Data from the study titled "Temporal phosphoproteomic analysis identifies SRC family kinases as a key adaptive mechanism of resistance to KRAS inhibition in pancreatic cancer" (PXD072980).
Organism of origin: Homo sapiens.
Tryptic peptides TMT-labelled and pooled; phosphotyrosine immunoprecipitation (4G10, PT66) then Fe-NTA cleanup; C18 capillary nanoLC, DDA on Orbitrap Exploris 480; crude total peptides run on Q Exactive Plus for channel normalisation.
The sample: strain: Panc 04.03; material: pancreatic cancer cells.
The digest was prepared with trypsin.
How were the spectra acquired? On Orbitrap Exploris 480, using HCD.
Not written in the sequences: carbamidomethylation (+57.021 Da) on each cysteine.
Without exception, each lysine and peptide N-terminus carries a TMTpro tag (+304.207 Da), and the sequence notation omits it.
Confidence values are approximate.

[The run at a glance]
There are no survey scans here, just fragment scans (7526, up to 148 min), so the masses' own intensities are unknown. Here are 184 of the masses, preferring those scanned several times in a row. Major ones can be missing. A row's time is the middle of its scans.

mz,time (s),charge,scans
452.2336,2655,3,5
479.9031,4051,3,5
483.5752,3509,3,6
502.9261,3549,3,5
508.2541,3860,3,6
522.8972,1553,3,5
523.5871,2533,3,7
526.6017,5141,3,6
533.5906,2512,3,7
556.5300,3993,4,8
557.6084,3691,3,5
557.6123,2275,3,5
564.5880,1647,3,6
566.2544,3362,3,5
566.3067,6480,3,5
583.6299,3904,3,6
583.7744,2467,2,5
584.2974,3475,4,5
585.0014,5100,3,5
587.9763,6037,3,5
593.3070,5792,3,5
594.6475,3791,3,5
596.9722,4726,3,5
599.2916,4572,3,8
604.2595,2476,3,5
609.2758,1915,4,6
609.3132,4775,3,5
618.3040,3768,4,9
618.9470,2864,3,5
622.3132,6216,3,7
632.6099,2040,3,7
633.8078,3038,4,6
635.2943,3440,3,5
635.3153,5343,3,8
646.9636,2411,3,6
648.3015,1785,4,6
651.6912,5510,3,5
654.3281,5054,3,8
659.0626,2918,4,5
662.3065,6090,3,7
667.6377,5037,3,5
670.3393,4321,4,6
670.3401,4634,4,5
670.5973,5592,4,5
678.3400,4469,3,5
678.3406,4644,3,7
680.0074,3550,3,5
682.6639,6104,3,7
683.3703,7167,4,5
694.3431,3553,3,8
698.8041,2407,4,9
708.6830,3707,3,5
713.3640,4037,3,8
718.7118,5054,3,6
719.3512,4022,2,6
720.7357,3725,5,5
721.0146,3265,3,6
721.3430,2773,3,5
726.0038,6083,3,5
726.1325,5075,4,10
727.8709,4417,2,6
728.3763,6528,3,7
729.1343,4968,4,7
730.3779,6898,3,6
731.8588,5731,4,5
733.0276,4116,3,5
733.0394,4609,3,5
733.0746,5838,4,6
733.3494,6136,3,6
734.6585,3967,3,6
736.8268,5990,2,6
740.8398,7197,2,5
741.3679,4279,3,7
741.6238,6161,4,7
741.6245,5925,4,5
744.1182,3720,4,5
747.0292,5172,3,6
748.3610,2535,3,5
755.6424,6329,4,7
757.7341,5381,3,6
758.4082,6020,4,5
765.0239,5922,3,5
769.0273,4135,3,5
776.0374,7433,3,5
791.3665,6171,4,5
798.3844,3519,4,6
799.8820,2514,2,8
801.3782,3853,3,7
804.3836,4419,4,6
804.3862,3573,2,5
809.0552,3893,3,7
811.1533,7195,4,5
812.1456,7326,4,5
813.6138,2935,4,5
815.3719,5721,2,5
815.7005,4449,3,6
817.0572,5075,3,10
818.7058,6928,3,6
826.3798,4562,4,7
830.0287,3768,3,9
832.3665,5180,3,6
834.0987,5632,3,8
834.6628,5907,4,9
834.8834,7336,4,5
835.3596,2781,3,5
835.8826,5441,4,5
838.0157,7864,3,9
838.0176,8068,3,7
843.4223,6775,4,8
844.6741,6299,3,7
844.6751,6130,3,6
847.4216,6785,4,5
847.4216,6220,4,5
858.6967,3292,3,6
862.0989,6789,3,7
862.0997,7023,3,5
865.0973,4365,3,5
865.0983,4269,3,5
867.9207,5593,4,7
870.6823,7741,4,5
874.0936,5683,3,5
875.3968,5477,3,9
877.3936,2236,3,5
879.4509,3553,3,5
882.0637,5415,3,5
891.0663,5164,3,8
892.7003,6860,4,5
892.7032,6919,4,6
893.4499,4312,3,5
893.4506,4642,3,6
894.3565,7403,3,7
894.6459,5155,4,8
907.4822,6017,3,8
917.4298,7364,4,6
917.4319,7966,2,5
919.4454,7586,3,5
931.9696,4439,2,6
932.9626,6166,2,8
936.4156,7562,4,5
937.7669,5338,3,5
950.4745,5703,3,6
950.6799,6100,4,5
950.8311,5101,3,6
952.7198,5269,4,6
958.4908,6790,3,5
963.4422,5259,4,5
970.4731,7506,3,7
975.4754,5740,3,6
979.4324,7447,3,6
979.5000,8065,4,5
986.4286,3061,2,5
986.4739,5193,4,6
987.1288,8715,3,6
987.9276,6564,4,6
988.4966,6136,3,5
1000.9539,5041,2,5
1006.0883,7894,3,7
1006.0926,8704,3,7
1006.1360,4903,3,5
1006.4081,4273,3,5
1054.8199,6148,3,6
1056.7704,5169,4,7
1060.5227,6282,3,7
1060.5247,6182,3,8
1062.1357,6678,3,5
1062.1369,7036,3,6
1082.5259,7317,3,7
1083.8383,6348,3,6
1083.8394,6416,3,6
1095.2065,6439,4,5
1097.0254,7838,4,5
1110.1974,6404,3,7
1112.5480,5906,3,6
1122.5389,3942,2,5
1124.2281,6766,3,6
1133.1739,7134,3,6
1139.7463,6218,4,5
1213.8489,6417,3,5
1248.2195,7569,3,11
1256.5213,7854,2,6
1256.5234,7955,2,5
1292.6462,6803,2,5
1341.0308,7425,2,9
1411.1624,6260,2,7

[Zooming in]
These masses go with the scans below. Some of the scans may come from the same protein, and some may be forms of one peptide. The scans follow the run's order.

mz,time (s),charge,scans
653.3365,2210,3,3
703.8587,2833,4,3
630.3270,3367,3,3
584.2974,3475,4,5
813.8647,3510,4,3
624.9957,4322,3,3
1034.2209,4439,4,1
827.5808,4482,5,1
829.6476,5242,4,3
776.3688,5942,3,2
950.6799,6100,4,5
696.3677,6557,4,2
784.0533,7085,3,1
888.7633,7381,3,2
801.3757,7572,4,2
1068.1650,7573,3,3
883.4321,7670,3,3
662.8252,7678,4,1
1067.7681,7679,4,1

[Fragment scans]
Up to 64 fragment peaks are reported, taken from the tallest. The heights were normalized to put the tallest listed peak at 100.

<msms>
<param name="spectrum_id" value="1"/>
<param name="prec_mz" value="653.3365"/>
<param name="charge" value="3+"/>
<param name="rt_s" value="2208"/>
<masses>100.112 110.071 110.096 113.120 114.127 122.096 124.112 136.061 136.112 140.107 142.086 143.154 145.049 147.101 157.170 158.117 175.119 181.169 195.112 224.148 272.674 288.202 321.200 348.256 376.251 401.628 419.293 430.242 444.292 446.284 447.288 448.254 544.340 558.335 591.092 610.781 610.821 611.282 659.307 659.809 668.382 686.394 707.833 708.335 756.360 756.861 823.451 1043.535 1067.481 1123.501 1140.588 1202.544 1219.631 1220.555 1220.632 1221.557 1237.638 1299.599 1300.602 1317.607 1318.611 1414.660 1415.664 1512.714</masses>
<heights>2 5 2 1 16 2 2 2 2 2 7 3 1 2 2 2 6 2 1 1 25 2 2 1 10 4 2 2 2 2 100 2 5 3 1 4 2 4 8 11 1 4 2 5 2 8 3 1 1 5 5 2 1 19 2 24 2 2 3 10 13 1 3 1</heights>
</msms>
What each peak is:
110.07 immonium H
175.12 y1+
195.11 internal PP
288.20 y2+
348.26 a1+
376.25 b1+
419.29 a2+
444.29 y4+
447.29 b2+
544.34 b3+
558.34 y5+
610.78 y10++
611.28 y10++ iso1
659.31 y11++
659.81 y11++ iso1
686.39 y6+
707.83 y12++
756.36 y13++
823.45 y7+
1123.50 y9+
1220.56 y10+
1221.56 y10+ iso1
1317.61 y11+
1318.61 y11+ iso1
1414.66 y12+
Candidate: AAPPPPGY(+79.97)HQNGVIR, probability 0.99
Source protein: Unconventional myosin-Ie (MYO1E, Q12965)

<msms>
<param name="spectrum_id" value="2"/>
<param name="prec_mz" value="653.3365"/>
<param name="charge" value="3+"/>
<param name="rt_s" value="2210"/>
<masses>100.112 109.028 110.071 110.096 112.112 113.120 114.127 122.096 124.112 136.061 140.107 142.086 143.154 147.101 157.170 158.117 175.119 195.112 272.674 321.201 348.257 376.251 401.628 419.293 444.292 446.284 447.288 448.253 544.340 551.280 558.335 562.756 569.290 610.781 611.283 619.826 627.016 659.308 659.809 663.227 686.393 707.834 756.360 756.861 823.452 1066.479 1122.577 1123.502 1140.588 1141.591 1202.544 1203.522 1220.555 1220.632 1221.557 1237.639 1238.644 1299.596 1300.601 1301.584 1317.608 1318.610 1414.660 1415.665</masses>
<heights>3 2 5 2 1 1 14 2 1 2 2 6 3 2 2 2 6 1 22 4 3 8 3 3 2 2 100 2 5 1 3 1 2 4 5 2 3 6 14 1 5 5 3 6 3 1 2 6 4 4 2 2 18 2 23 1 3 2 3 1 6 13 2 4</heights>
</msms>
Same precursor as scan 1 and at about the same time. The peaks in common include that scan's y9+, y10+, y10++, y11+, y11++, y12+, y12++ and y13++.
What each peak is:
110.07 immonium H
175.12 y1+
195.11 internal PP
348.26 a1+
376.25 b1+
419.29 a2+
444.29 y4+
447.29 b2+
544.34 b3+
558.34 y5+
610.78 y10++
611.28 y10++ iso1
659.31 y11++
663.23 internal PGY(+79.97)HQ
686.39 y6+
707.83 y12++
756.36 y13++
823.45 y7+
1066.48 y8+
1123.50 y9+
1203.52 y10-NH3+
1220.56 y10+
1221.56 y10+ iso1
1317.61 y11+
1414.66 y12+
1415.67 y12+ iso1
Candidate: AAPPPPGY(+79.97)HQNGVIR, probability 0.99
Source protein: Unconventional myosin-Ie (MYO1E, Q12965)

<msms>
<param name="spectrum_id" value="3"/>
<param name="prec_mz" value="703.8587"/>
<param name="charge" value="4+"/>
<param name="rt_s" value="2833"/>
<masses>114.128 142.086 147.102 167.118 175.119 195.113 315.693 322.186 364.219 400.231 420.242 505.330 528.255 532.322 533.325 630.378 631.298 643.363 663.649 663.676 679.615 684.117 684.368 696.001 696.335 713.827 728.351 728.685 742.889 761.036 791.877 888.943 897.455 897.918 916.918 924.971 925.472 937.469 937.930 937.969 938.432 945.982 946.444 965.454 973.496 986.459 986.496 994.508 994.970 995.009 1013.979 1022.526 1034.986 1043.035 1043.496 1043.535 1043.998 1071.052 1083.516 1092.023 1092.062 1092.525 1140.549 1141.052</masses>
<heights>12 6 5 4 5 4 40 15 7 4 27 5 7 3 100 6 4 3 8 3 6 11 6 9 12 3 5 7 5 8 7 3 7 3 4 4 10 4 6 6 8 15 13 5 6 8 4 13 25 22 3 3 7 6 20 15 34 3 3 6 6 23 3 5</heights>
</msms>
What each peak is:
167.12 internal PP-CO
175.12 y1+
195.11 internal PP
322.19 y5++
400.23 y3+
420.24 b1+
505.33 a2+
528.26 y13+++
533.33 b2+
630.38 b3+
631.30 y16+++
643.36 y5+
663.65 y17+++
696.00 y18+++
696.34 y18+++ iso1
713.83 y12++
728.35 y19+++
728.69 y19+++ iso1
742.89 y13-H3PO4++
791.88 y13++
897.46 y16-H3PO4++
897.92 y15++
937.93 y16-NH3++
938.43 y16-NH3++ iso1
945.98 y17-H3PO4++
946.44 y16++
986.46 y17-NH3++
994.51 y18-H3PO4++
994.97 y17++
995.01 y18-H3PO4++ iso1
1034.99 y18-NH3++
1043.04 y19-H3PO4++
1043.50 y18++
1044.00 y18++ iso1
1083.52 y19-NH3++
1092.02 y19++
1140.55 y20++
1141.05 y20++ iso1
Candidate: DLPPPPPPDRPYS(+79.97)VGAESRPQR, probability 0.85; else DLPPPPPPDRPYSVGAES(+79.97)RPQR, probability 0.05; else DLPPPPPPDRPY(+79.97)SVGAESRPQR, probability 0.05
Source protein: E3 ubiquitin-protein ligase CBL (CBL, P22681)

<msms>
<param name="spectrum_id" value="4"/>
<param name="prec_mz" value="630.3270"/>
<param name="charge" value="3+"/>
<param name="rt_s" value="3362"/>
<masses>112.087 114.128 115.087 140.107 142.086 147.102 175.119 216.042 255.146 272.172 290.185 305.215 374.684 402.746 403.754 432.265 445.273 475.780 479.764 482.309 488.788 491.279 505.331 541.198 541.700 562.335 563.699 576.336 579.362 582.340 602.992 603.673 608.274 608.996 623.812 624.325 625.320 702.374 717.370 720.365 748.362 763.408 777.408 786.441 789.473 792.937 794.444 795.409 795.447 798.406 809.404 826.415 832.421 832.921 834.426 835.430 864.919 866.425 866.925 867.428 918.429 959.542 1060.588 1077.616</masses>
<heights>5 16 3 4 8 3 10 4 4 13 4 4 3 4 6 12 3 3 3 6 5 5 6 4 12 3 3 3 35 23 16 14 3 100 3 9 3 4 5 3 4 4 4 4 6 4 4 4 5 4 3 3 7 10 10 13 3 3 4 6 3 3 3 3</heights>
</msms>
What each peak is:
112.09 immonium R-NH3
175.12 y1+
216.04 immonium Y(ph)
255.15 y2-NH3+
272.17 y2+
290.19 y5++
305.22 whole tag
403.75 y7++
482.31 y4+
505.33 b2+
562.34 y5-NH3+
579.36 y5+
609.00 precursor-CH4SO+++
624.33 precursor-H2O+++
720.37 a3+
748.36 b3+
789.47 y7-NH3+
809.40 b11++
918.43 b5-H2O+
1077.62 y10-CH4SO+
Candidate: SLY(+79.97)TSM(+15.99)ARPPLPR, probability 0.99
Source protein: Unconventional myosin-Ie (MYO1E, Q12965)

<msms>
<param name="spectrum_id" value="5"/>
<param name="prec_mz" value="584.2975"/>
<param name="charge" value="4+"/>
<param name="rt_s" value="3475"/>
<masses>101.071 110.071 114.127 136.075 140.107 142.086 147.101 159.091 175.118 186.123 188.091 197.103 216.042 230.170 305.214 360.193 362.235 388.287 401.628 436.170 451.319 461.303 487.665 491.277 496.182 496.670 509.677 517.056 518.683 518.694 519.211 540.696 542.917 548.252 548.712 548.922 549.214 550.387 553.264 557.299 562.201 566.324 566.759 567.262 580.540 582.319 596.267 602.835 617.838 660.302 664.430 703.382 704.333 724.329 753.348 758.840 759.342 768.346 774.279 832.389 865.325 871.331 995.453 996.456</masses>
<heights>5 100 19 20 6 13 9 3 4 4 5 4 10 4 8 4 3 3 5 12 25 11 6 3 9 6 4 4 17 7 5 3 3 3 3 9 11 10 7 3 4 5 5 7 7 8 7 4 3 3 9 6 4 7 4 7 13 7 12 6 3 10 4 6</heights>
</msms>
What each peak is:
101.07 immonium Q
110.07 immonium H
136.08 immonium Y
159.09 immonium W
216.04 immonium Y(ph)
305.21 whole tag
362.24 b1+
451.32 y1+
461.30 b2+
550.39 y2+
566.76 b6++
664.43 y3+
704.33 b3+
832.39 b4+
995.45 b5+
Candidate: GVY(+79.97)QYHWQSHNVK, probability 0.99
Source protein: Unconventional myosin-Ie (MYO1E, Q12965)

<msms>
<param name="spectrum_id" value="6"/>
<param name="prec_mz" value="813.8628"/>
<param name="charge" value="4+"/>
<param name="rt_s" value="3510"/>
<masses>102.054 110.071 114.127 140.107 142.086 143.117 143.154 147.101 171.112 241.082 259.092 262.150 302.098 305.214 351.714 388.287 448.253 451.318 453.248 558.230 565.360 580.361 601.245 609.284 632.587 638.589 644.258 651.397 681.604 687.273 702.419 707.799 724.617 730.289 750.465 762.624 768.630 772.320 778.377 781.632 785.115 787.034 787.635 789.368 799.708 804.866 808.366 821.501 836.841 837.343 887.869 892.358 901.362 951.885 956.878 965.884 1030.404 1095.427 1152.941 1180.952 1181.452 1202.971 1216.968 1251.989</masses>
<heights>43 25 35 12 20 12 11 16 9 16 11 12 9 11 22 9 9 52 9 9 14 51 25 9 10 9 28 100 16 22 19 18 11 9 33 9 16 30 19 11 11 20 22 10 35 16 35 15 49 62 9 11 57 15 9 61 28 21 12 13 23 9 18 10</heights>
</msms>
What each peak is:
102.05 immonium E
110.07 immonium H
143.12 internal AV-CO
171.11 internal AV
241.08 internal EE-H2O
259.09 internal EE
302.10 internal EDG
305.21 whole tag
451.32 y1+
558.23 b10+++
580.36 y2+
601.25 b11+++
644.26 b12+++
651.40 y3+
687.27 b13+++
707.80 b8++
730.29 b14+++
750.47 y4+
768.63 b15+++
772.32 b9++
787.64 b16+++
789.37 precursor-H3PO4++++
821.50 y5+
836.84 b10++
837.34 b10++ iso1
892.36 b11-H2O++
901.36 b11++
956.88 b12-H2O++
965.88 b12++
1030.40 b13++
1180.95 b16++
1181.45 b16++ iso1
1251.99 b18++
Candidate: GREEHY(+79.97)EEEEEEEEDGAAVAEK, probability 0.99
Source protein: Golgi integral membrane protein 4 (GOLIM4, O00461)

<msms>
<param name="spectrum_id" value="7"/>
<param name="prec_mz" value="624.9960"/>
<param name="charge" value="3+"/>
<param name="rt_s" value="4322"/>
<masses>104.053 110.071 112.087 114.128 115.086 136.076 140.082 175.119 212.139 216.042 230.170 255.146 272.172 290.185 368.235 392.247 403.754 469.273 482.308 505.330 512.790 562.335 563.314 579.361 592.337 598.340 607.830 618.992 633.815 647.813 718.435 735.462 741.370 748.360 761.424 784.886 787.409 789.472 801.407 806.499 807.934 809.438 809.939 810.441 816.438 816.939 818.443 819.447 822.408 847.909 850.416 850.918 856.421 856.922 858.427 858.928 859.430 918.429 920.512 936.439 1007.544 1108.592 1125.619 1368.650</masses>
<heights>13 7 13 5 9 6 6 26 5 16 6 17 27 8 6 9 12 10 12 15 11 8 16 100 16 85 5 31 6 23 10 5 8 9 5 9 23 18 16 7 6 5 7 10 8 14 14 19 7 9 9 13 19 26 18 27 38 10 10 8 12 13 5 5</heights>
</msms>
Compared with scan 4, the neutral mass is about 15.99 Da lighter. The peaks in common include scan 4's b2+, b3+, y1+, y2+, y4+, y5+, y5++ and y7++. Shifted by that mass, divided by the ion's charge: scan 4's b11++ to 801.41.
What each peak is:
104.05 immonium M
112.09 immonium R-NH3
136.08 immonium Y
175.12 y1+
216.04 immonium Y(ph)
255.15 y2-NH3+
272.17 y2+
290.19 y5++
368.24 y6++
392.25 b1+
403.75 y7++
469.27 y8++
482.31 y4+
505.33 b2+
512.79 y9++
562.34 y5-NH3+
563.31 y10++
579.36 y5+
592.34 precursor-H3PO4+++
618.99 precursor-H2O+++
647.81 b8++
718.44 y6-NH3+
735.46 y6+
741.37 y12++
748.36 b3+
789.47 y7-NH3+
801.41 b11++
806.50 y7+
918.43 b5-H2O+
920.51 y8-NH3+
936.44 b5+
1007.54 y9-NH3+
1108.59 y10-NH3+
1125.62 y10+
1368.65 y11+
Candidate: SLY(+79.97)TSMARPPLPR, probability 0.99
Source protein: Unconventional myosin-Ie (MYO1E, Q12965)

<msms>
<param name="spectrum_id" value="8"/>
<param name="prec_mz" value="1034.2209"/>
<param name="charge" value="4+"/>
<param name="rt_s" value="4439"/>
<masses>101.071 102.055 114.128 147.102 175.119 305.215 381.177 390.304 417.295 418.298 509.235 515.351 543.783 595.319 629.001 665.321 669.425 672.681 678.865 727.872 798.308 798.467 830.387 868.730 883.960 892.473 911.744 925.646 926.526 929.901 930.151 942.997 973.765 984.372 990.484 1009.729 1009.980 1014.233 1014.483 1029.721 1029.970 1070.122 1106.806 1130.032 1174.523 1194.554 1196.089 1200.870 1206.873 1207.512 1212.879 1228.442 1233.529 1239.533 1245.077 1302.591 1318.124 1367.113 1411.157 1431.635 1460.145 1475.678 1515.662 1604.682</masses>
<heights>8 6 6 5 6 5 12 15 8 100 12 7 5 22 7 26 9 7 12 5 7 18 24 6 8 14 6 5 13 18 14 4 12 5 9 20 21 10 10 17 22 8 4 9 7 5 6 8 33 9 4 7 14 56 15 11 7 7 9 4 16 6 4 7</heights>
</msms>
What each peak is:
101.07 immonium Q
102.06 immonium E
175.12 y1+
305.22 whole tag
381.18 internal PPGE
390.30 a1+
418.30 b1+
509.24 internal PPGEQ
515.35 b2+
595.32 y16+++
629.00 y17+++
665.32 y6+
669.43 b4+
672.68 y18+++
678.87 y12++
798.47 b5+
830.39 y21+++
868.73 y22+++
883.96 y16-NH3++
892.47 y16++
911.74 y23+++
926.53 b6+
929.90 y32++++
930.15 y32++++ iso1
943.00 y17++
973.77 y25+++
990.48 y9+
1009.73 precursor-H3PO4++++
1009.98 precursor-H3PO4++++ iso1
1029.72 precursor-H2O++++
1029.97 precursor-NH3++++
1070.12 y27+++
1130.03 y19++
1194.55 y20++
1239.53 y32+++
1245.08 y21++
1302.59 y22++
1367.11 y23++
1431.64 y24++
1460.15 y25++
1515.66 y26-H2O++
1604.68 y27++
Candidate: LPPGEQCEGEEDTEY(+79.97)MTPSSRPLRPLDTSQSSR, probability 0.60; else LPPGEQCEGEEDTEYMT(+79.97)PSSRPLRPLDTSQSSR, probability 0.35
Source protein: E3 ubiquitin-protein ligase CBL (CBL, P22681)

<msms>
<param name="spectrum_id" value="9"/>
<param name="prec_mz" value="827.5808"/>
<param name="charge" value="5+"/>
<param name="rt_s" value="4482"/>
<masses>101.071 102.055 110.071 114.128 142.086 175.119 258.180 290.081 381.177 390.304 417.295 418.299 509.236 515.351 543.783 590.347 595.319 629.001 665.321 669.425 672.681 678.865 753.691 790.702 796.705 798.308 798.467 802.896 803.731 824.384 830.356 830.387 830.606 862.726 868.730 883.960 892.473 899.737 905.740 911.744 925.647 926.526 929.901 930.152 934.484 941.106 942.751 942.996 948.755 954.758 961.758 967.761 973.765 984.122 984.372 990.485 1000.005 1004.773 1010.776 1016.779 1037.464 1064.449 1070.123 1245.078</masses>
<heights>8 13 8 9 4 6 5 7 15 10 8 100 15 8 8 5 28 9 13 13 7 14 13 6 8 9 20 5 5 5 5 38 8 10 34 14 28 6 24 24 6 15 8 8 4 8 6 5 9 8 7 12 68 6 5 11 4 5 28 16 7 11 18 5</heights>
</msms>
What each peak is:
101.07 immonium Q
102.06 immonium E
175.12 y1+
290.08 internal CE
381.18 internal PPGE
390.30 a1+
418.30 b1+
509.24 internal PPGEQ
515.35 b2+
595.32 y16+++
629.00 y17+++
665.32 y6+
669.43 b4+
672.68 y18+++
678.87 y12++
753.69 y19+++
796.71 y20+++
798.47 b5+
830.39 y21+++
868.73 y22+++
883.96 y16-NH3++
892.47 y16++
911.74 y23+++
926.53 b6+
934.48 y17-NH3++
943.00 y17++
954.76 y24+++
973.77 y25+++
990.49 y9+
1000.01 y18-NH3++
1016.78 y26+++
1070.12 y27+++
1245.08 y21++
Candidate: LPPGEQCEGEEDTEY(+79.97)MTPSSRPLRPLDTSQSSR, probability 0.90; else LPPGEQCEGEEDT(+79.97)EYMTPSSRPLRPLDTSQSSR, probability 0.05
Source protein: E3 ubiquitin-protein ligase CBL (CBL, P22681)

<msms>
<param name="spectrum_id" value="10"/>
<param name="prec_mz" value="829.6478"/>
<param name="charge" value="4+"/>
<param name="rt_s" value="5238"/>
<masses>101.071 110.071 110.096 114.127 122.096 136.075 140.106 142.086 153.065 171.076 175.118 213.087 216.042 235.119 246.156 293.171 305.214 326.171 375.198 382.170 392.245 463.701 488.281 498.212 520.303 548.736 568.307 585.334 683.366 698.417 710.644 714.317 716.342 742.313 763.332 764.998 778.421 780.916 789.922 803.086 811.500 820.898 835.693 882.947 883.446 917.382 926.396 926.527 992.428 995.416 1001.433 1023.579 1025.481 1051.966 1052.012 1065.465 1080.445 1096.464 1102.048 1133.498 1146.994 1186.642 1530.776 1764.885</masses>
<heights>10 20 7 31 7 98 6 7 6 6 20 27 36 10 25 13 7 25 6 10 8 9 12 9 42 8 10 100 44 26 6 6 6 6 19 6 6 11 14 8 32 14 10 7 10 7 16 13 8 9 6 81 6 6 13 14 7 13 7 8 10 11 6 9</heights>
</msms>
What each peak is:
101.07 immonium Q
110.07 immonium H
136.08 immonium Y
175.12 y1+
213.09 internal PD
216.04 immonium Y(ph)
235.12 internal HP
246.16 y2+
293.17 y5++
305.21 whole tag
326.17 internal PDL
375.20 y3+
392.25 b1+
488.28 y4+
520.30 b2+
568.31 y5-NH3+
585.33 y5+
698.42 y6+
710.64 b16+++
742.31 internal PHSEQY
763.33 b3+
765.00 b17+++
811.50 y7+
835.69 b19+++
882.95 y15++
883.45 y15++ iso1
926.40 b4+
926.53 y8+
992.43 b15-H2O++
995.42 b5-H2O+
1001.43 b15++
1023.58 y9+
1052.01 y19++
1065.47 b16++
1096.46 b6-H2O+
1146.99 b17++
1186.64 y10+
1530.78 y13+
1764.89 y15+
Candidate: SQY(+79.97)YSTVGGSHPHSEQYPDLLPLEAR, probability 0.55; else SQYY(+79.97)STVGGSHPHSEQYPDLLPLEAR, probability 0.45
Source protein: Dynamin-binding protein (DNMBP, Q6XZF7)

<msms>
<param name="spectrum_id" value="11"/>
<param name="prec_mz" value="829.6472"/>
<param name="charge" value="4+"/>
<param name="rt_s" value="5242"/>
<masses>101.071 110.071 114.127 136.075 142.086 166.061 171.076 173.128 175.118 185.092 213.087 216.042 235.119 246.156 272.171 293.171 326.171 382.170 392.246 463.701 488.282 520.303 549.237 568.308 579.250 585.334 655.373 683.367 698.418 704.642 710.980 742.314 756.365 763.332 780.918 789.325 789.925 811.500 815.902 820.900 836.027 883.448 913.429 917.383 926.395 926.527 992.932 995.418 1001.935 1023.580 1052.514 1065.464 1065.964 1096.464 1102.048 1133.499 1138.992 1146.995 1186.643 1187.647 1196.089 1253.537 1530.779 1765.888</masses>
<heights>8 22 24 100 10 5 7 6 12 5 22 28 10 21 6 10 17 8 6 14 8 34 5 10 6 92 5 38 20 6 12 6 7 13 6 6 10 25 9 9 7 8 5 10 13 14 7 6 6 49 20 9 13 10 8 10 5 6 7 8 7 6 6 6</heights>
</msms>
What each peak is:
101.07 immonium Q
110.07 immonium H
136.08 immonium Y
175.12 y1+
185.09 internal PD-CO
213.09 internal PD
216.04 immonium Y(ph)
235.12 internal HP
246.16 y2+
293.17 y5++
326.17 internal PDL
392.25 b1+
488.28 y4+
520.30 b2+
568.31 y5-NH3+
579.25 internal PHSEQ
585.33 y5+
698.42 y6+
742.31 internal PHSEQY
763.33 b3+
811.50 y7+
926.40 b4+
926.53 y8+
995.42 b5-H2O+
1023.58 y9+
1065.46 b16++
1065.96 b16++ iso1
1096.46 b6-H2O+
1147.00 b17++
1186.64 y10+
1187.65 y10+ iso1
1253.54 b8-NH3+
1530.78 y13+
Candidate: SQY(+79.97)YSTVGGSHPHSEQYPDLLPLEAR, probability 0.60; else SQYY(+79.97)STVGGSHPHSEQYPDLLPLEAR, probability 0.40
Source protein: Dynamin-binding protein (DNMBP, Q6XZF7)

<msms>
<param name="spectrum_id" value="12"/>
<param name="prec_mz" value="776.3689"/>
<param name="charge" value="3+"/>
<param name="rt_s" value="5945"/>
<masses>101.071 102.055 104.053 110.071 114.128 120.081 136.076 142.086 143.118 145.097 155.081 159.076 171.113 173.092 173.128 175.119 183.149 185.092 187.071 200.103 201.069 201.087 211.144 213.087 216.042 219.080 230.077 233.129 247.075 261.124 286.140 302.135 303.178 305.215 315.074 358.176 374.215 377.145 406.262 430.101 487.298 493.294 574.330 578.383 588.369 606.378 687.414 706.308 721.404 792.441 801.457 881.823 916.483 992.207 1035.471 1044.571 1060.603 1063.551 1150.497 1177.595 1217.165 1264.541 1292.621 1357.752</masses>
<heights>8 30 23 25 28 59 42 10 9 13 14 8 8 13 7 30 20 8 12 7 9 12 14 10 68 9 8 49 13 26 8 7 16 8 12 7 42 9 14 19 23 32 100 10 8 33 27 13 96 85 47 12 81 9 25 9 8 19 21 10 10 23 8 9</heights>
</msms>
What each peak is:
101.07 immonium Q
120.08 immonium F
136.08 immonium Y
159.08 internal DA-CO
175.12 y1+
187.07 internal DA
200.10 internal AQ
216.04 immonium Y(ph)
230.08 internal DN
303.18 y2+
305.22 whole tag
315.07 internal AY(+79.97)
374.22 y3+
377.15 internal DNF
406.26 b1+
430.10 internal DAY(+79.97)
487.30 y4+
493.29 b2+
574.33 y5+
578.38 a3+
588.37 b3-H2O+
606.38 b3+
687.41 y6+
721.40 b4+
792.44 b5+
801.46 y7+
916.48 y8+
1035.47 b6+
1063.55 y9+
1150.50 b7+
1177.60 y10+
1264.54 b8+
1292.62 y11+
Candidate: TSIDAY(+79.97)DNFDNISLAQR, probability 0.99
Source protein: Clathrin heavy chain 1 (CLTC, Q00610)

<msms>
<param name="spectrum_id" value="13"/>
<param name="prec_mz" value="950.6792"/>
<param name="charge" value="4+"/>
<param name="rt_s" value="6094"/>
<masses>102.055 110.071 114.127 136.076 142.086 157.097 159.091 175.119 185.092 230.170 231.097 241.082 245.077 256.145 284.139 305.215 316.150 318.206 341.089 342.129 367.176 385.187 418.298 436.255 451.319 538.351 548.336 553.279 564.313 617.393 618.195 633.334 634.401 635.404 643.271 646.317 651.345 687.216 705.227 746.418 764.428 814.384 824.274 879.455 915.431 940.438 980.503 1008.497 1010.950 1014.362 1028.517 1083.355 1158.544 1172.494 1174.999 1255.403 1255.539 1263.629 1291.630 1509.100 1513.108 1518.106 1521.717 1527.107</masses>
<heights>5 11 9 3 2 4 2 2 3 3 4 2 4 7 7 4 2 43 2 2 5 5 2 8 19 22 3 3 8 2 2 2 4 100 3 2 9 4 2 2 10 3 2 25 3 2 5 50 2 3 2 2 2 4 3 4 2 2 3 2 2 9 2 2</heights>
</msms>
What each peak is:
102.06 immonium E
110.07 immonium H
136.08 immonium Y
157.10 internal PS-CO
159.09 immonium W
185.09 internal PS
231.10 internal TE
245.08 internal DE
256.15 internal PW-CO
284.14 internal PW
305.22 whole tag
316.15 internal SLD
318.21 y3++
342.13 internal DEP
367.18 internal PWT-H2O
385.19 internal PWT
436.26 b1+
451.32 y1+
538.35 y2+
564.31 b2+
617.39 y3-H2O+
618.20 internal PYY(+79.97)N
633.33 b3-H2O+
635.40 y3+
643.27 internal PWTEE
651.35 b3+
705.23 internal PYY(+79.97)NS
746.42 b4-H2O+
764.43 b4+
879.46 b5+
980.50 a6+
1008.50 b6+
1010.95 y15++
1263.63 a8+
1291.63 b8+
1518.11 b23-NH3++
1521.72 b10+
Candidate: MQSLDEPWTEEEGDGSDHPYY(+79.97)NSIPSK, probability 0.45; else MQSLDEPWTEEEGDGSDHPY(+79.97)YNSIPSK, probability 0.40
Source protein: SHC-transforming protein 3 (SHC3, Q92529)

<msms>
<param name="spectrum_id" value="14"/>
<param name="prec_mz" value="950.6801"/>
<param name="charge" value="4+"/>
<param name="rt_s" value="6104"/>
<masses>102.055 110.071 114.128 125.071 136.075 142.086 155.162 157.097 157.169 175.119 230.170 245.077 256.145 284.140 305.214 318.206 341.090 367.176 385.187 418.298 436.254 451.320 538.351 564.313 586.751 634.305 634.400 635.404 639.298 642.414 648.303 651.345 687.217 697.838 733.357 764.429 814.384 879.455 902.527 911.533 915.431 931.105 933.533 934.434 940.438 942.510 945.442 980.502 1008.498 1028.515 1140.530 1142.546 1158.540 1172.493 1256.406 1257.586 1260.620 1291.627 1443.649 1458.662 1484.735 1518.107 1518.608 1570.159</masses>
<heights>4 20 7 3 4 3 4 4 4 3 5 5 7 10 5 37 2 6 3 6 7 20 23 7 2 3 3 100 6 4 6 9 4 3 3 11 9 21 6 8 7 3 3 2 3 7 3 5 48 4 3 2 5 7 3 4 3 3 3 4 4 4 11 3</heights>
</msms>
What each peak is:
102.06 immonium E
110.07 immonium H
136.08 immonium Y
245.08 internal DE
256.15 internal PW-CO
284.14 internal PW
305.21 whole tag
318.21 y3++
341.09 internal PY(+79.97)
367.18 internal PWT-H2O
385.19 internal PWT
436.25 b1+
451.32 y1+
538.35 y2+
564.31 b2+
635.40 y3+
651.35 b3+
764.43 b4+
879.46 b5+
980.50 a6+
1008.50 b6+
1291.63 b8+
1518.11 b23-NH3++
1518.61 b23-NH3++ iso1
Candidate: MQSLDEPWTEEEGDGSDHPY(+79.97)YNSIPSK, probability 0.40; else MQSLDEPWTEEEGDGSDHPYY(+79.97)NSIPSK, probability 0.40
Source protein: SHC-transforming protein 3 (SHC3, Q92529)

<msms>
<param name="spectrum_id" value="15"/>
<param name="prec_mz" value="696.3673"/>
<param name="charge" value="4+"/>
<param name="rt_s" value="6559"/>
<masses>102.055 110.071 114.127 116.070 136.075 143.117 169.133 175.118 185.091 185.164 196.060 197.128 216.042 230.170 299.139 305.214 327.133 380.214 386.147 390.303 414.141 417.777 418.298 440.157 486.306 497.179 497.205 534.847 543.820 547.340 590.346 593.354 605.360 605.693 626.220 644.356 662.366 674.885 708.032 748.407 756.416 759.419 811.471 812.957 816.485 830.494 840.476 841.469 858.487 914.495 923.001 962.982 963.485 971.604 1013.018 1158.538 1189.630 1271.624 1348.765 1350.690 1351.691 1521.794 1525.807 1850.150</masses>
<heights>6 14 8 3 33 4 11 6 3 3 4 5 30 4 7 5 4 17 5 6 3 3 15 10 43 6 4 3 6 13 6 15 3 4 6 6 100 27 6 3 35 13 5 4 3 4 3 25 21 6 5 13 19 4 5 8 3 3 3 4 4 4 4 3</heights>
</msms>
What each peak is:
102.06 immonium E
110.07 immonium H
136.08 immonium Y
169.13 internal PV-CO
197.13 internal PV
216.04 immonium Y(ph)
299.14 internal YY-CO
305.21 whole tag
327.13 internal YY
390.30 a1+
414.14 internal Y(+79.97)GI
417.78 y4++
418.30 b1+
440.16 internal PVY(+79.97)
486.31 y5++
497.18 internal PVY(+79.97)G
543.82 y6++
547.34 b2+
593.35 y7++
644.36 b3-H2O+
662.37 b3+
674.89 y8++
756.42 y9++
759.42 b4+
812.96 y10++
830.49 a5+
840.48 b5-H2O+
841.47 y11++
858.49 b5+
962.98 y12++
963.49 y12++ iso1
971.60 y5+
1158.54 b7+
1271.62 b8+
1348.77 y8+
Candidate: IEDPVY(+79.97)GIYYVDHINRK, probability 0.99
Source protein: Membrane-associated guanylate kinase, WW and PDZ domain-containing protein 1 (MAGI1, Q96QZ7)

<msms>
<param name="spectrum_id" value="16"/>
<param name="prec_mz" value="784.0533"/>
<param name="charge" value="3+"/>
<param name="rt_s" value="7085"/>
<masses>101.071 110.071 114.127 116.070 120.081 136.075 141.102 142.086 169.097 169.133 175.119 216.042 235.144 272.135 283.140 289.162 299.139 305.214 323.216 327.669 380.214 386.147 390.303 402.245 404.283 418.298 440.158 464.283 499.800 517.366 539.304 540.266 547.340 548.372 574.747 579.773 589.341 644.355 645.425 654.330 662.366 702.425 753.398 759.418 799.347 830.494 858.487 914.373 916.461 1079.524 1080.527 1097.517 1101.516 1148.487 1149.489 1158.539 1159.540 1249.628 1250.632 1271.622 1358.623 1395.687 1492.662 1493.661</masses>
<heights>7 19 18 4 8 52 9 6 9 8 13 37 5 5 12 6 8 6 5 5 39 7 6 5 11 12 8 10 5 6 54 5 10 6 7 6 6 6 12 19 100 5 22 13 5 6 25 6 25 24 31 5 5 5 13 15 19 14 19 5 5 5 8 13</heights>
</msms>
Relative to scan 15, the neutral mass is about 432.30 Da lighter. Shared peaks include that scan's b1+, b2+, b3+, b4+, b5+, b7+ and b8+. Shifted by that mass, divided by the ion's charge: scan 15's y5+ to 539.30 (y4+ here), y6++ to 327.67 (y5++ here), y8+ to 916.46 (y7+ here), y9++ to 540.27 (y8++ here).
What each peak is:
110.07 immonium H
136.08 immonium Y
175.12 y1+
216.04 immonium Y(ph)
272.14 y2-NH3+
289.16 y2+
305.21 whole tag
327.67 y5++
390.30 a1+
402.25 y3+
418.30 b1+
440.16 internal PVY(+79.97)
539.30 y4+
540.27 y8++
547.34 b2+
644.36 b3-H2O+
654.33 y5+
662.37 b3+
753.40 y6+
759.42 b4+
830.49 a5+
858.49 b5+
916.46 y7+
1079.52 y8+
1080.53 y8+ iso1
1101.52 b6+
1158.54 b7+
1159.54 b7+ iso1
1249.63 y10+
1250.63 y10+ iso1
1271.62 b8+
1492.66 y11+
1493.66 y11+ iso1
Candidate: IEDPVY(+79.97)GIYYVDHINR, probability 0.99
Source protein: Membrane-associated guanylate kinase, WW and PDZ domain-containing protein 1 (MAGI1, Q96QZ7)

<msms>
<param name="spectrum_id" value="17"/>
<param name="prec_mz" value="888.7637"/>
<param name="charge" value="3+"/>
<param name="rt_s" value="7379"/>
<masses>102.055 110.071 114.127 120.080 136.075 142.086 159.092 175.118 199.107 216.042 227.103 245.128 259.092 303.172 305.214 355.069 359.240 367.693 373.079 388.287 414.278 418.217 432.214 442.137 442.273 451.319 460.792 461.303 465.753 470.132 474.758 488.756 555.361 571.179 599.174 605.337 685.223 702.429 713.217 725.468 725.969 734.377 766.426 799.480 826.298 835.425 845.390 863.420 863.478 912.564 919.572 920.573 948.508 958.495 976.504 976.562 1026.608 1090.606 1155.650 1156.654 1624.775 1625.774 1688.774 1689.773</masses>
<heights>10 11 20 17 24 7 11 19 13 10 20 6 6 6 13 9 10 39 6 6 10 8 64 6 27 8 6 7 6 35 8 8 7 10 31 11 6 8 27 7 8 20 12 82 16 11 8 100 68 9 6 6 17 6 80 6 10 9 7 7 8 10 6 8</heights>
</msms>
What each peak is:
102.06 immonium E
110.07 immonium H
120.08 immonium F
136.08 immonium Y
175.12 y1+
199.11 internal PE-CO
216.04 immonium Y(ph)
227.10 internal PE
245.13 y4-NH3++
259.09 internal EE
303.17 b2++
305.21 whole tag
355.07 internal EY(+79.97)-H2O
359.24 y3+
367.69 b3++
373.08 internal EY(+79.97)
414.28 a1+
432.21 b4++
442.27 b1+
470.13 internal PEY(+79.97)
488.76 b5++
555.36 y5-CH4SO+
599.17 internal PEY(+79.97)E
605.34 b2+
702.43 y6-CH4SO+
713.22 internal PEY(+79.97)EN
734.38 b3+
766.43 y6+
799.48 y7-CH4SO+
826.30 internal PEY(+79.97)ENL
835.43 a4+
863.42 b4+
863.48 y7+
912.56 y8-CH4SO+
948.51 a5+
958.50 b5-H2O+
976.50 b5+
976.56 y8+
1026.61 y9-CH4SO+
1090.61 y9+
1155.65 y10-CH4SO+
1156.65 y10-CH4SO+ iso1
1624.78 y13-CH4SO+
1625.77 y13-CH4SO+ iso1
1688.77 y13+
1689.77 y13+ iso1
Candidate: HYEEIPEY(+79.97)ENLPFIM(+15.99)AIR, probability 0.99
Source protein: FYVE, RhoGEF and PH domain-containing protein 6 (FGD6, Q6ZV73)

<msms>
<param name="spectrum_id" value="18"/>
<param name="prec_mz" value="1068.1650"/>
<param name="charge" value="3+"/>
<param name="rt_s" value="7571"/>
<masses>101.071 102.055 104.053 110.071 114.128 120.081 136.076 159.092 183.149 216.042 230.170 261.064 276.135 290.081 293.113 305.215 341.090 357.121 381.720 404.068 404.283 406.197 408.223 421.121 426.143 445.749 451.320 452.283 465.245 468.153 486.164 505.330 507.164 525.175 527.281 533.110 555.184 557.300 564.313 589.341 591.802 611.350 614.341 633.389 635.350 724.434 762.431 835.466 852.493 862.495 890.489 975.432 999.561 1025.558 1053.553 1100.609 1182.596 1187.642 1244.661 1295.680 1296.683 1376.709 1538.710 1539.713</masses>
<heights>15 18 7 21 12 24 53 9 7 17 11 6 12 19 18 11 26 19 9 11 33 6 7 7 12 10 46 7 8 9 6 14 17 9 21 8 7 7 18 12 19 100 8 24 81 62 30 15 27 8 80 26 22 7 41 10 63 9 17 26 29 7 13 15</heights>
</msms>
What each peak is:
101.07 immonium Q
102.06 immonium E
104.05 immonium M
120.08 immonium F
136.08 immonium Y
216.04 immonium Y(ph)
276.14 internal FQ
290.08 internal CE
293.11 internal YE
305.22 whole tag
357.12 internal LY(+79.97)
404.07 internal Y(+79.97)C
404.28 b1+
406.20 internal YEL
421.12 internal CEM
451.32 y1+
468.15 internal ELY(+79.97)-H2O
486.16 internal ELY(+79.97)
505.33 b2+
533.11 internal Y(+79.97)CE
611.35 y2+
633.39 b3+
724.43 y3+
762.43 b4+
835.47 y4-NH3+
852.49 y4+
862.50 a5+
890.49 b5+
999.56 y5+
1025.56 a6+
1053.55 b6+
1100.61 y6+
1182.60 b7+
1187.64 y7+
1244.66 y8+
1295.68 b8+
1296.68 b8+ iso1
1538.71 b9+
1539.71 b9+ iso1
Candidate: VTQEQYELY(+79.97)CEMGSTFQLCK, probability 0.99
Source protein: E3 ubiquitin-protein ligase CBL (CBL, P22681) (or a close relative)

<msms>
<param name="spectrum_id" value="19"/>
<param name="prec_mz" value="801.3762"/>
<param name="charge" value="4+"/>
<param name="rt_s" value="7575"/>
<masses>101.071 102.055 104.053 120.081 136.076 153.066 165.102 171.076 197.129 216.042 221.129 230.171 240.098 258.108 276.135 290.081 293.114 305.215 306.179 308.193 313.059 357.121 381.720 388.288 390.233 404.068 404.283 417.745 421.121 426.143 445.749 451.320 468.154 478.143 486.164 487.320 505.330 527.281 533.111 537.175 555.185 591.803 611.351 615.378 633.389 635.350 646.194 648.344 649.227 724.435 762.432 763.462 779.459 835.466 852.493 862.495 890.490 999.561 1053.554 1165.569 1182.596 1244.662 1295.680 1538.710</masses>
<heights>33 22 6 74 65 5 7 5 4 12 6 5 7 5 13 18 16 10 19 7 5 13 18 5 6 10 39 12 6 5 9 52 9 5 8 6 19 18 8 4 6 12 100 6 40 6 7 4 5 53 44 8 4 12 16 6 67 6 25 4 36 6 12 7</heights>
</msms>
The same neutral mass as scan 18, in a different charge state and at about the same time. Recurring here: scan 18's b8+, b9+, y1+, y2+, y3+, y4+, y5+ and y8+.
What each peak is:
101.07 immonium Q
102.06 immonium E
104.05 immonium M
120.08 immonium F
136.08 immonium Y
216.04 immonium Y(ph)
240.10 internal QE-H2O
258.11 internal QE
276.14 internal FQ
290.08 internal CE
293.11 internal YE
305.22 whole tag
306.18 y2++
357.12 internal LY(+79.97)
404.07 internal Y(+79.97)C
404.28 b1+
421.12 internal CEM
451.32 y1+
468.15 internal ELY(+79.97)-H2O
478.14 internal CEMG
486.16 internal ELY(+79.97)
487.32 b2-H2O+
505.33 b2+
533.11 internal Y(+79.97)CE
611.35 y2+
615.38 b3-H2O+
633.39 b3+
646.19 internal ELY(+79.97)C
649.23 internal YELY(+79.97)
724.44 y3+
762.43 b4+
835.47 y4-NH3+
852.49 y4+
862.50 a5+
890.49 b5+
999.56 y5+
1053.55 b6+
1165.57 b7-NH3+
1182.60 b7+
1244.66 y8+
1295.68 b8+
1538.71 b9+
Candidate: VTQEQYELY(+79.97)CEMGSTFQLCK, probability 0.95
Source protein: E3 ubiquitin-protein ligase CBL (CBL, P22681) (or a close relative)

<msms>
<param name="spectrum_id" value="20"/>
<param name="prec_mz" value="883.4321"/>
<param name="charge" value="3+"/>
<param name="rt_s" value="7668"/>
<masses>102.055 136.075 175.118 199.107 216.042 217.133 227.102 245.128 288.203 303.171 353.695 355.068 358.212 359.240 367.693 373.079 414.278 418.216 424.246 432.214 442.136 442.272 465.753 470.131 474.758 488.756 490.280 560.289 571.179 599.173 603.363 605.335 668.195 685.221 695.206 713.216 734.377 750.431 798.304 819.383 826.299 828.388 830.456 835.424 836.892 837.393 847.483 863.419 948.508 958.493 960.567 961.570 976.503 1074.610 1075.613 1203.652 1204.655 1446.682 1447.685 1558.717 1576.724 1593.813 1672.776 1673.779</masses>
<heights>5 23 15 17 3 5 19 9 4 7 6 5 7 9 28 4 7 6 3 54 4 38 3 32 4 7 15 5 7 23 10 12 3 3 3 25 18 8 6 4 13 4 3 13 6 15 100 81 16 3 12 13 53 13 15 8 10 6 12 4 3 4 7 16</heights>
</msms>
Compared with scan 17, the neutral mass is about 15.99 Da lighter. Recurring here: that scan's b3+, b3++, b4+, b4++, b5+, b5++, y1+ and y3+. Moved by the same mass: that scan's y6+ to 750.43, y7+ to 847.48, y8+ to 960.57, y9+ to 1074.61, y13+ to 1672.78.
What each peak is:
102.06 immonium E
136.08 immonium Y
175.12 y1+
199.11 internal PE-CO
216.04 immonium Y(ph)
217.13 internal PF-CO
227.10 internal PE
245.13 internal PF
288.20 y2+
303.17 b2++
355.07 internal EY(+79.97)-H2O
358.21 internal LPF
359.24 y3+
367.69 b3++
373.08 internal EY(+79.97)
414.28 a1+
424.25 y7++
432.21 b4++
442.27 b1+
470.13 internal PEY(+79.97)
488.76 b5++
490.28 y4+
560.29 internal PFIMA
599.17 internal PEY(+79.97)E
603.36 y5+
605.34 b2+
713.22 internal PEY(+79.97)EN
734.38 b3+
750.43 y6+
826.30 internal PEY(+79.97)ENL
830.46 y7-NH3+
835.42 a4+
836.89 y13++
847.48 y7+
863.42 b4+
948.51 a5+
958.49 b5-H2O+
960.57 y8+
961.57 y8+ iso1
976.50 b5+
1074.61 y9+
1075.61 y9+ iso1
1203.65 y10+
1204.66 y10+ iso1
1446.68 y11+
1672.78 y13+
Candidate: HYEEIPEY(+79.97)ENLPFIMAIR, probability 0.99
Source protein: FYVE, RhoGEF and PH domain-containing protein 6 (FGD6, Q6ZV73)

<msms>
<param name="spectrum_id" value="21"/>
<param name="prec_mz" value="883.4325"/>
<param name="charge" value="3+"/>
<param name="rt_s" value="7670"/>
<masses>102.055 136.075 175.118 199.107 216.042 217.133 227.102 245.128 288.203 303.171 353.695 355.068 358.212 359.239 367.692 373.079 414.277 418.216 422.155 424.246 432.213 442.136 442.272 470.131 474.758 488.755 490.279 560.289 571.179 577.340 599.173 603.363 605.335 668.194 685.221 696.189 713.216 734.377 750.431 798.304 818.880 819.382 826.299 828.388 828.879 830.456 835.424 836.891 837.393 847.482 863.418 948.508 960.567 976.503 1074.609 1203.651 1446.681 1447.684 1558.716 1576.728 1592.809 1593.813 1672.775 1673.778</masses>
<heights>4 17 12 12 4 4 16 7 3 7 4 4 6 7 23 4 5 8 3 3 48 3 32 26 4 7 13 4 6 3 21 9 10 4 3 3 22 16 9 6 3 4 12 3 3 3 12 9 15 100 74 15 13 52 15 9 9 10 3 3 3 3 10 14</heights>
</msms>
The same precursor as scan 20 and at about the same time. Recurring here: that scan's y7+, y7++, y8+, y9+, y10+, y11+, y13+ and y13++.
What each peak is:
102.06 immonium E
136.08 immonium Y
175.12 y1+
199.11 internal PE-CO
216.04 immonium Y(ph)
217.13 internal PF-CO
227.10 internal PE
245.13 internal PF
288.20 y2+
303.17 b2++
355.07 internal EY(+79.97)-H2O
358.21 internal LPF
359.24 y3+
367.69 b3++
373.08 internal EY(+79.97)
414.28 a1+
422.16 internal YEE
424.25 y7++
432.21 b4++
442.27 b1+
470.13 internal PEY(+79.97)
488.76 b5++
490.28 y4+
560.29 internal PFIMA
577.34 a2+
599.17 internal PEY(+79.97)E
603.36 y5+
605.34 b2+
713.22 internal PEY(+79.97)EN
734.38 b3+
750.43 y6+
826.30 internal PEY(+79.97)ENL
830.46 y7-NH3+
835.42 a4+
836.89 y13++
837.39 y13++ iso1
847.48 y7+
863.42 b4+
948.51 a5+
960.57 y8+
976.50 b5+
1074.61 y9+
1203.65 y10+
1446.68 y11+
1447.68 y11+ iso1
1672.78 y13+
1673.78 y13+ iso1
Candidate: HYEEIPEY(+79.97)ENLPFIMAIR, probability 0.99
Source protein: FYVE, RhoGEF and PH domain-containing protein 6 (FGD6, Q6ZV73)

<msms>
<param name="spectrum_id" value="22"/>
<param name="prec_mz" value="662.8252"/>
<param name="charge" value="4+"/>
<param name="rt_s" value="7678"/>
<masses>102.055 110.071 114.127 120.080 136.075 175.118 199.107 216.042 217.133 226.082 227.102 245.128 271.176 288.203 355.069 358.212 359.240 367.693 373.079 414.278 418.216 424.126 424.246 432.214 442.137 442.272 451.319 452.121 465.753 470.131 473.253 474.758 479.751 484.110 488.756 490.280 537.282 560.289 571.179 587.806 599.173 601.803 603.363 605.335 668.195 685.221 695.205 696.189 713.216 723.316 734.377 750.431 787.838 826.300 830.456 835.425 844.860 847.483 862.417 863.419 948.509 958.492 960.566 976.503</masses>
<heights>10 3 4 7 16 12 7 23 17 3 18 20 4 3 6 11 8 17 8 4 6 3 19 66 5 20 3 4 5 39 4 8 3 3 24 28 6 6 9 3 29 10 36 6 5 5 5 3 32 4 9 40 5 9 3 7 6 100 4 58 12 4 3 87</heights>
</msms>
The same neutral mass as scan 20, in a different charge state and at about the same time. Shared peaks include scan 20's y2+, y3+, y4+, y5+, y6+, y7+, y7++ and y8+.
What each peak is:
102.06 immonium E
110.07 immonium H
120.08 immonium F
136.08 immonium Y
175.12 y1+
199.11 internal PE-CO
216.04 immonium Y(ph)
217.13 internal PF-CO
227.10 internal PE
245.13 internal PF
271.18 y2-NH3+
288.20 y2+
355.07 internal EY(+79.97)-H2O
358.21 internal LPF
359.24 y3+
367.69 b3++
373.08 internal EY(+79.97)
414.28 a1+
424.25 y7++
432.21 b4++
442.27 b1+
452.12 internal PEY(+79.97)-H2O
470.13 internal PEY(+79.97)
473.25 y4-NH3+
479.75 b5-H2O++
488.76 b5++
490.28 y4+
537.28 b6++
560.29 internal PFIMA
599.17 internal PEY(+79.97)E
601.80 b7++
603.36 y5+
605.34 b2+
713.22 internal PEY(+79.97)EN
723.32 b8++
734.38 b3+
750.43 y6+
787.84 b9++
826.30 internal PEY(+79.97)ENL
830.46 y7-NH3+
835.43 a4+
844.86 b10++
847.48 y7+
863.42 b4+
948.51 a5+
958.49 b5-H2O+
960.57 y8+
976.50 b5+
Candidate: HYEEIPEY(+79.97)ENLPFIMAIR, probability 0.99
Source protein: FYVE, RhoGEF and PH domain-containing protein 6 (FGD6, Q6ZV73)

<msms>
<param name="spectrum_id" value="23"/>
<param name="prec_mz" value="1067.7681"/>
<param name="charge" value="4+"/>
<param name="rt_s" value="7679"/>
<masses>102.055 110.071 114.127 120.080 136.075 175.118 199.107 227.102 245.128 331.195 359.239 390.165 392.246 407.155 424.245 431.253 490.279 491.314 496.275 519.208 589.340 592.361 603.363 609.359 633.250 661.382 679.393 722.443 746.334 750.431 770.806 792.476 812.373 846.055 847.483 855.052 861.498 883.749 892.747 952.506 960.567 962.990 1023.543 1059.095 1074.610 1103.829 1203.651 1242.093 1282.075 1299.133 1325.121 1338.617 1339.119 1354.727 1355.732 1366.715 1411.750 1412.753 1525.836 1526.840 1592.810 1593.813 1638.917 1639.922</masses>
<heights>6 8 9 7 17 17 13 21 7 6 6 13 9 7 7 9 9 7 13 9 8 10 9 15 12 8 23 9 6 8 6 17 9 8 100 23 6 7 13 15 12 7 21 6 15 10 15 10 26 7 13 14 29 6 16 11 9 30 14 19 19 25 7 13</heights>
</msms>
Compared with scan 21, the neutral mass is about 1619.77 Da heavier. The peaks in common include that scan's y4+, y5+, y6+, y7+, y7++, y8+, y9+ and y10+.
What each peak is:
102.06 immonium E
110.07 immonium H
120.08 immonium F
136.08 immonium Y
175.12 y1+
199.11 internal PE-CO
227.10 internal PE
245.13 internal PF
359.24 y3+
390.17 internal PEY
392.25 b1+
407.16 internal YEN
424.25 y7++
490.28 y4+
491.31 b2+
519.21 internal PEYE
592.36 b3+
603.36 y5+
633.25 internal PEYEN
661.38 b4-H2O+
679.39 b4+
746.33 internal PEYENI
750.43 y6+
792.48 b5+
847.48 y7+
855.05 b18+++
892.75 b19+++
952.51 b6+
960.57 y8+
962.99 b14++
1023.54 b7+
1074.61 y9+
1203.65 y10+
1282.08 b18++
1338.62 b19++
1339.12 b19++ iso1
1366.72 y11+
1592.81 y13+
1593.81 y13+ iso1
Candidate: SVTSLCAPEYENIRHY(+79.97)EEIPEYENLPFIMAIR, probability 0.80; else SVTSLCAPEY(+79.97)ENIRHYEEIPEYENLPFIMAIR, probability 0.20
Source protein: FYVE, RhoGEF and PH domain-containing protein 6 (FGD6, Q6ZV73)

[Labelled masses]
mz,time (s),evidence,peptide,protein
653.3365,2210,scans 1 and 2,AAPPPPGY(+79.97)HQNGVIR,MYO1E
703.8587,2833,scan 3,DLPPPPPPDRPYS(+79.97)VGAESRPQR (site uncertain),CBL
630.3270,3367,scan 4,SLY(+79.97)TSM(+15.99)ARPPLPR,MYO1E
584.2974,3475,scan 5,GVY(+79.97)QYHWQSHNVK,MYO1E
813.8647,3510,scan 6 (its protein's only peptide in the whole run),GREEHY(+79.97)EEEEEEEEDGAAVAEK,GOLIM4 (rests on one peptide)
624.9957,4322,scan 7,SLY(+79.97)TSMARPPLPR,MYO1E
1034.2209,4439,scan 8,LPPGEQCEGEEDTEY(+79.97)MTPSSRPLRPLDTSQSSR (site uncertain),CBL
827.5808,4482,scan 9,LPPGEQCEGEEDTEY(+79.97)MTPSSRPLRPLDTSQSSR (site uncertain),CBL
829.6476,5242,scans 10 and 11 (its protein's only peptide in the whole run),SQY(+79.97)YSTVGGSHPHSEQYPDLLPLEAR (site uncertain),DNMBP (rests on one peptide)
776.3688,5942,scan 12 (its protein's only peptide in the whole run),TSIDAY(+79.97)DNFDNISLAQR,CLTC (rests on one peptide)
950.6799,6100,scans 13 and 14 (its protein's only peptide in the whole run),MQSLDEPWTEEEGDGSDHPYY(+79.97)NSIPSK (site uncertain),SHC3 (rests on one peptide)
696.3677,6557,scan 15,IEDPVY(+79.97)GIYYVDHINRK,MAGI1
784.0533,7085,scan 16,IEDPVY(+79.97)GIYYVDHINR,MAGI1
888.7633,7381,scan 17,HYEEIPEY(+79.97)ENLPFIM(+15.99)AIR,FGD6
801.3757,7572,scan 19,VTQEQYELY(+79.97)CEMGSTFQLCK,CBL (or a close relative)
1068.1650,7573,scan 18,VTQEQYELY(+79.97)CEMGSTFQLCK,CBL (or a close relative)
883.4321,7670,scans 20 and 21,HYEEIPEY(+79.97)ENLPFIMAIR,FGD6
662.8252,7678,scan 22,HYEEIPEY(+79.97)ENLPFIMAIR,FGD6
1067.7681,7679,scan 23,SVTSLCAPEYENIRHY(+79.97)EEIPEYENLPFIMAIR (site uncertain),FGD6

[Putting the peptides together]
- Scans 1, 2, 4, 5 and 7: 3 peptides of Unconventional myosin-Ie (MYO1E, Q12965). These scans cover residues 5-17, 954-968 and 987-999 of its 1108 residues.
- Scans 3, 8, 9, 18 and 19: 3 peptides of E3 ubiquitin-protein ligase CBL (CBL, P22681). These scans cover residues 363-382, 541-562 and 686-718 of its 906 residues. 1 of the peptides could also come from a close relative.
- Scans 15 and 16: 2 peptides of Membrane-associated guanylate kinase, WW and PDZ domain-containing protein 1 (MAGI1, Q96QZ7). These scans cover residues 368-384 of its 1491 residues.
- Scans 17, 20, 21, 22 and 23: 2 peptides of FYVE, RhoGEF and PH domain-containing protein 6 (FGD6, Q6ZV73). These scans cover residues 739-770 of its 1430 residues.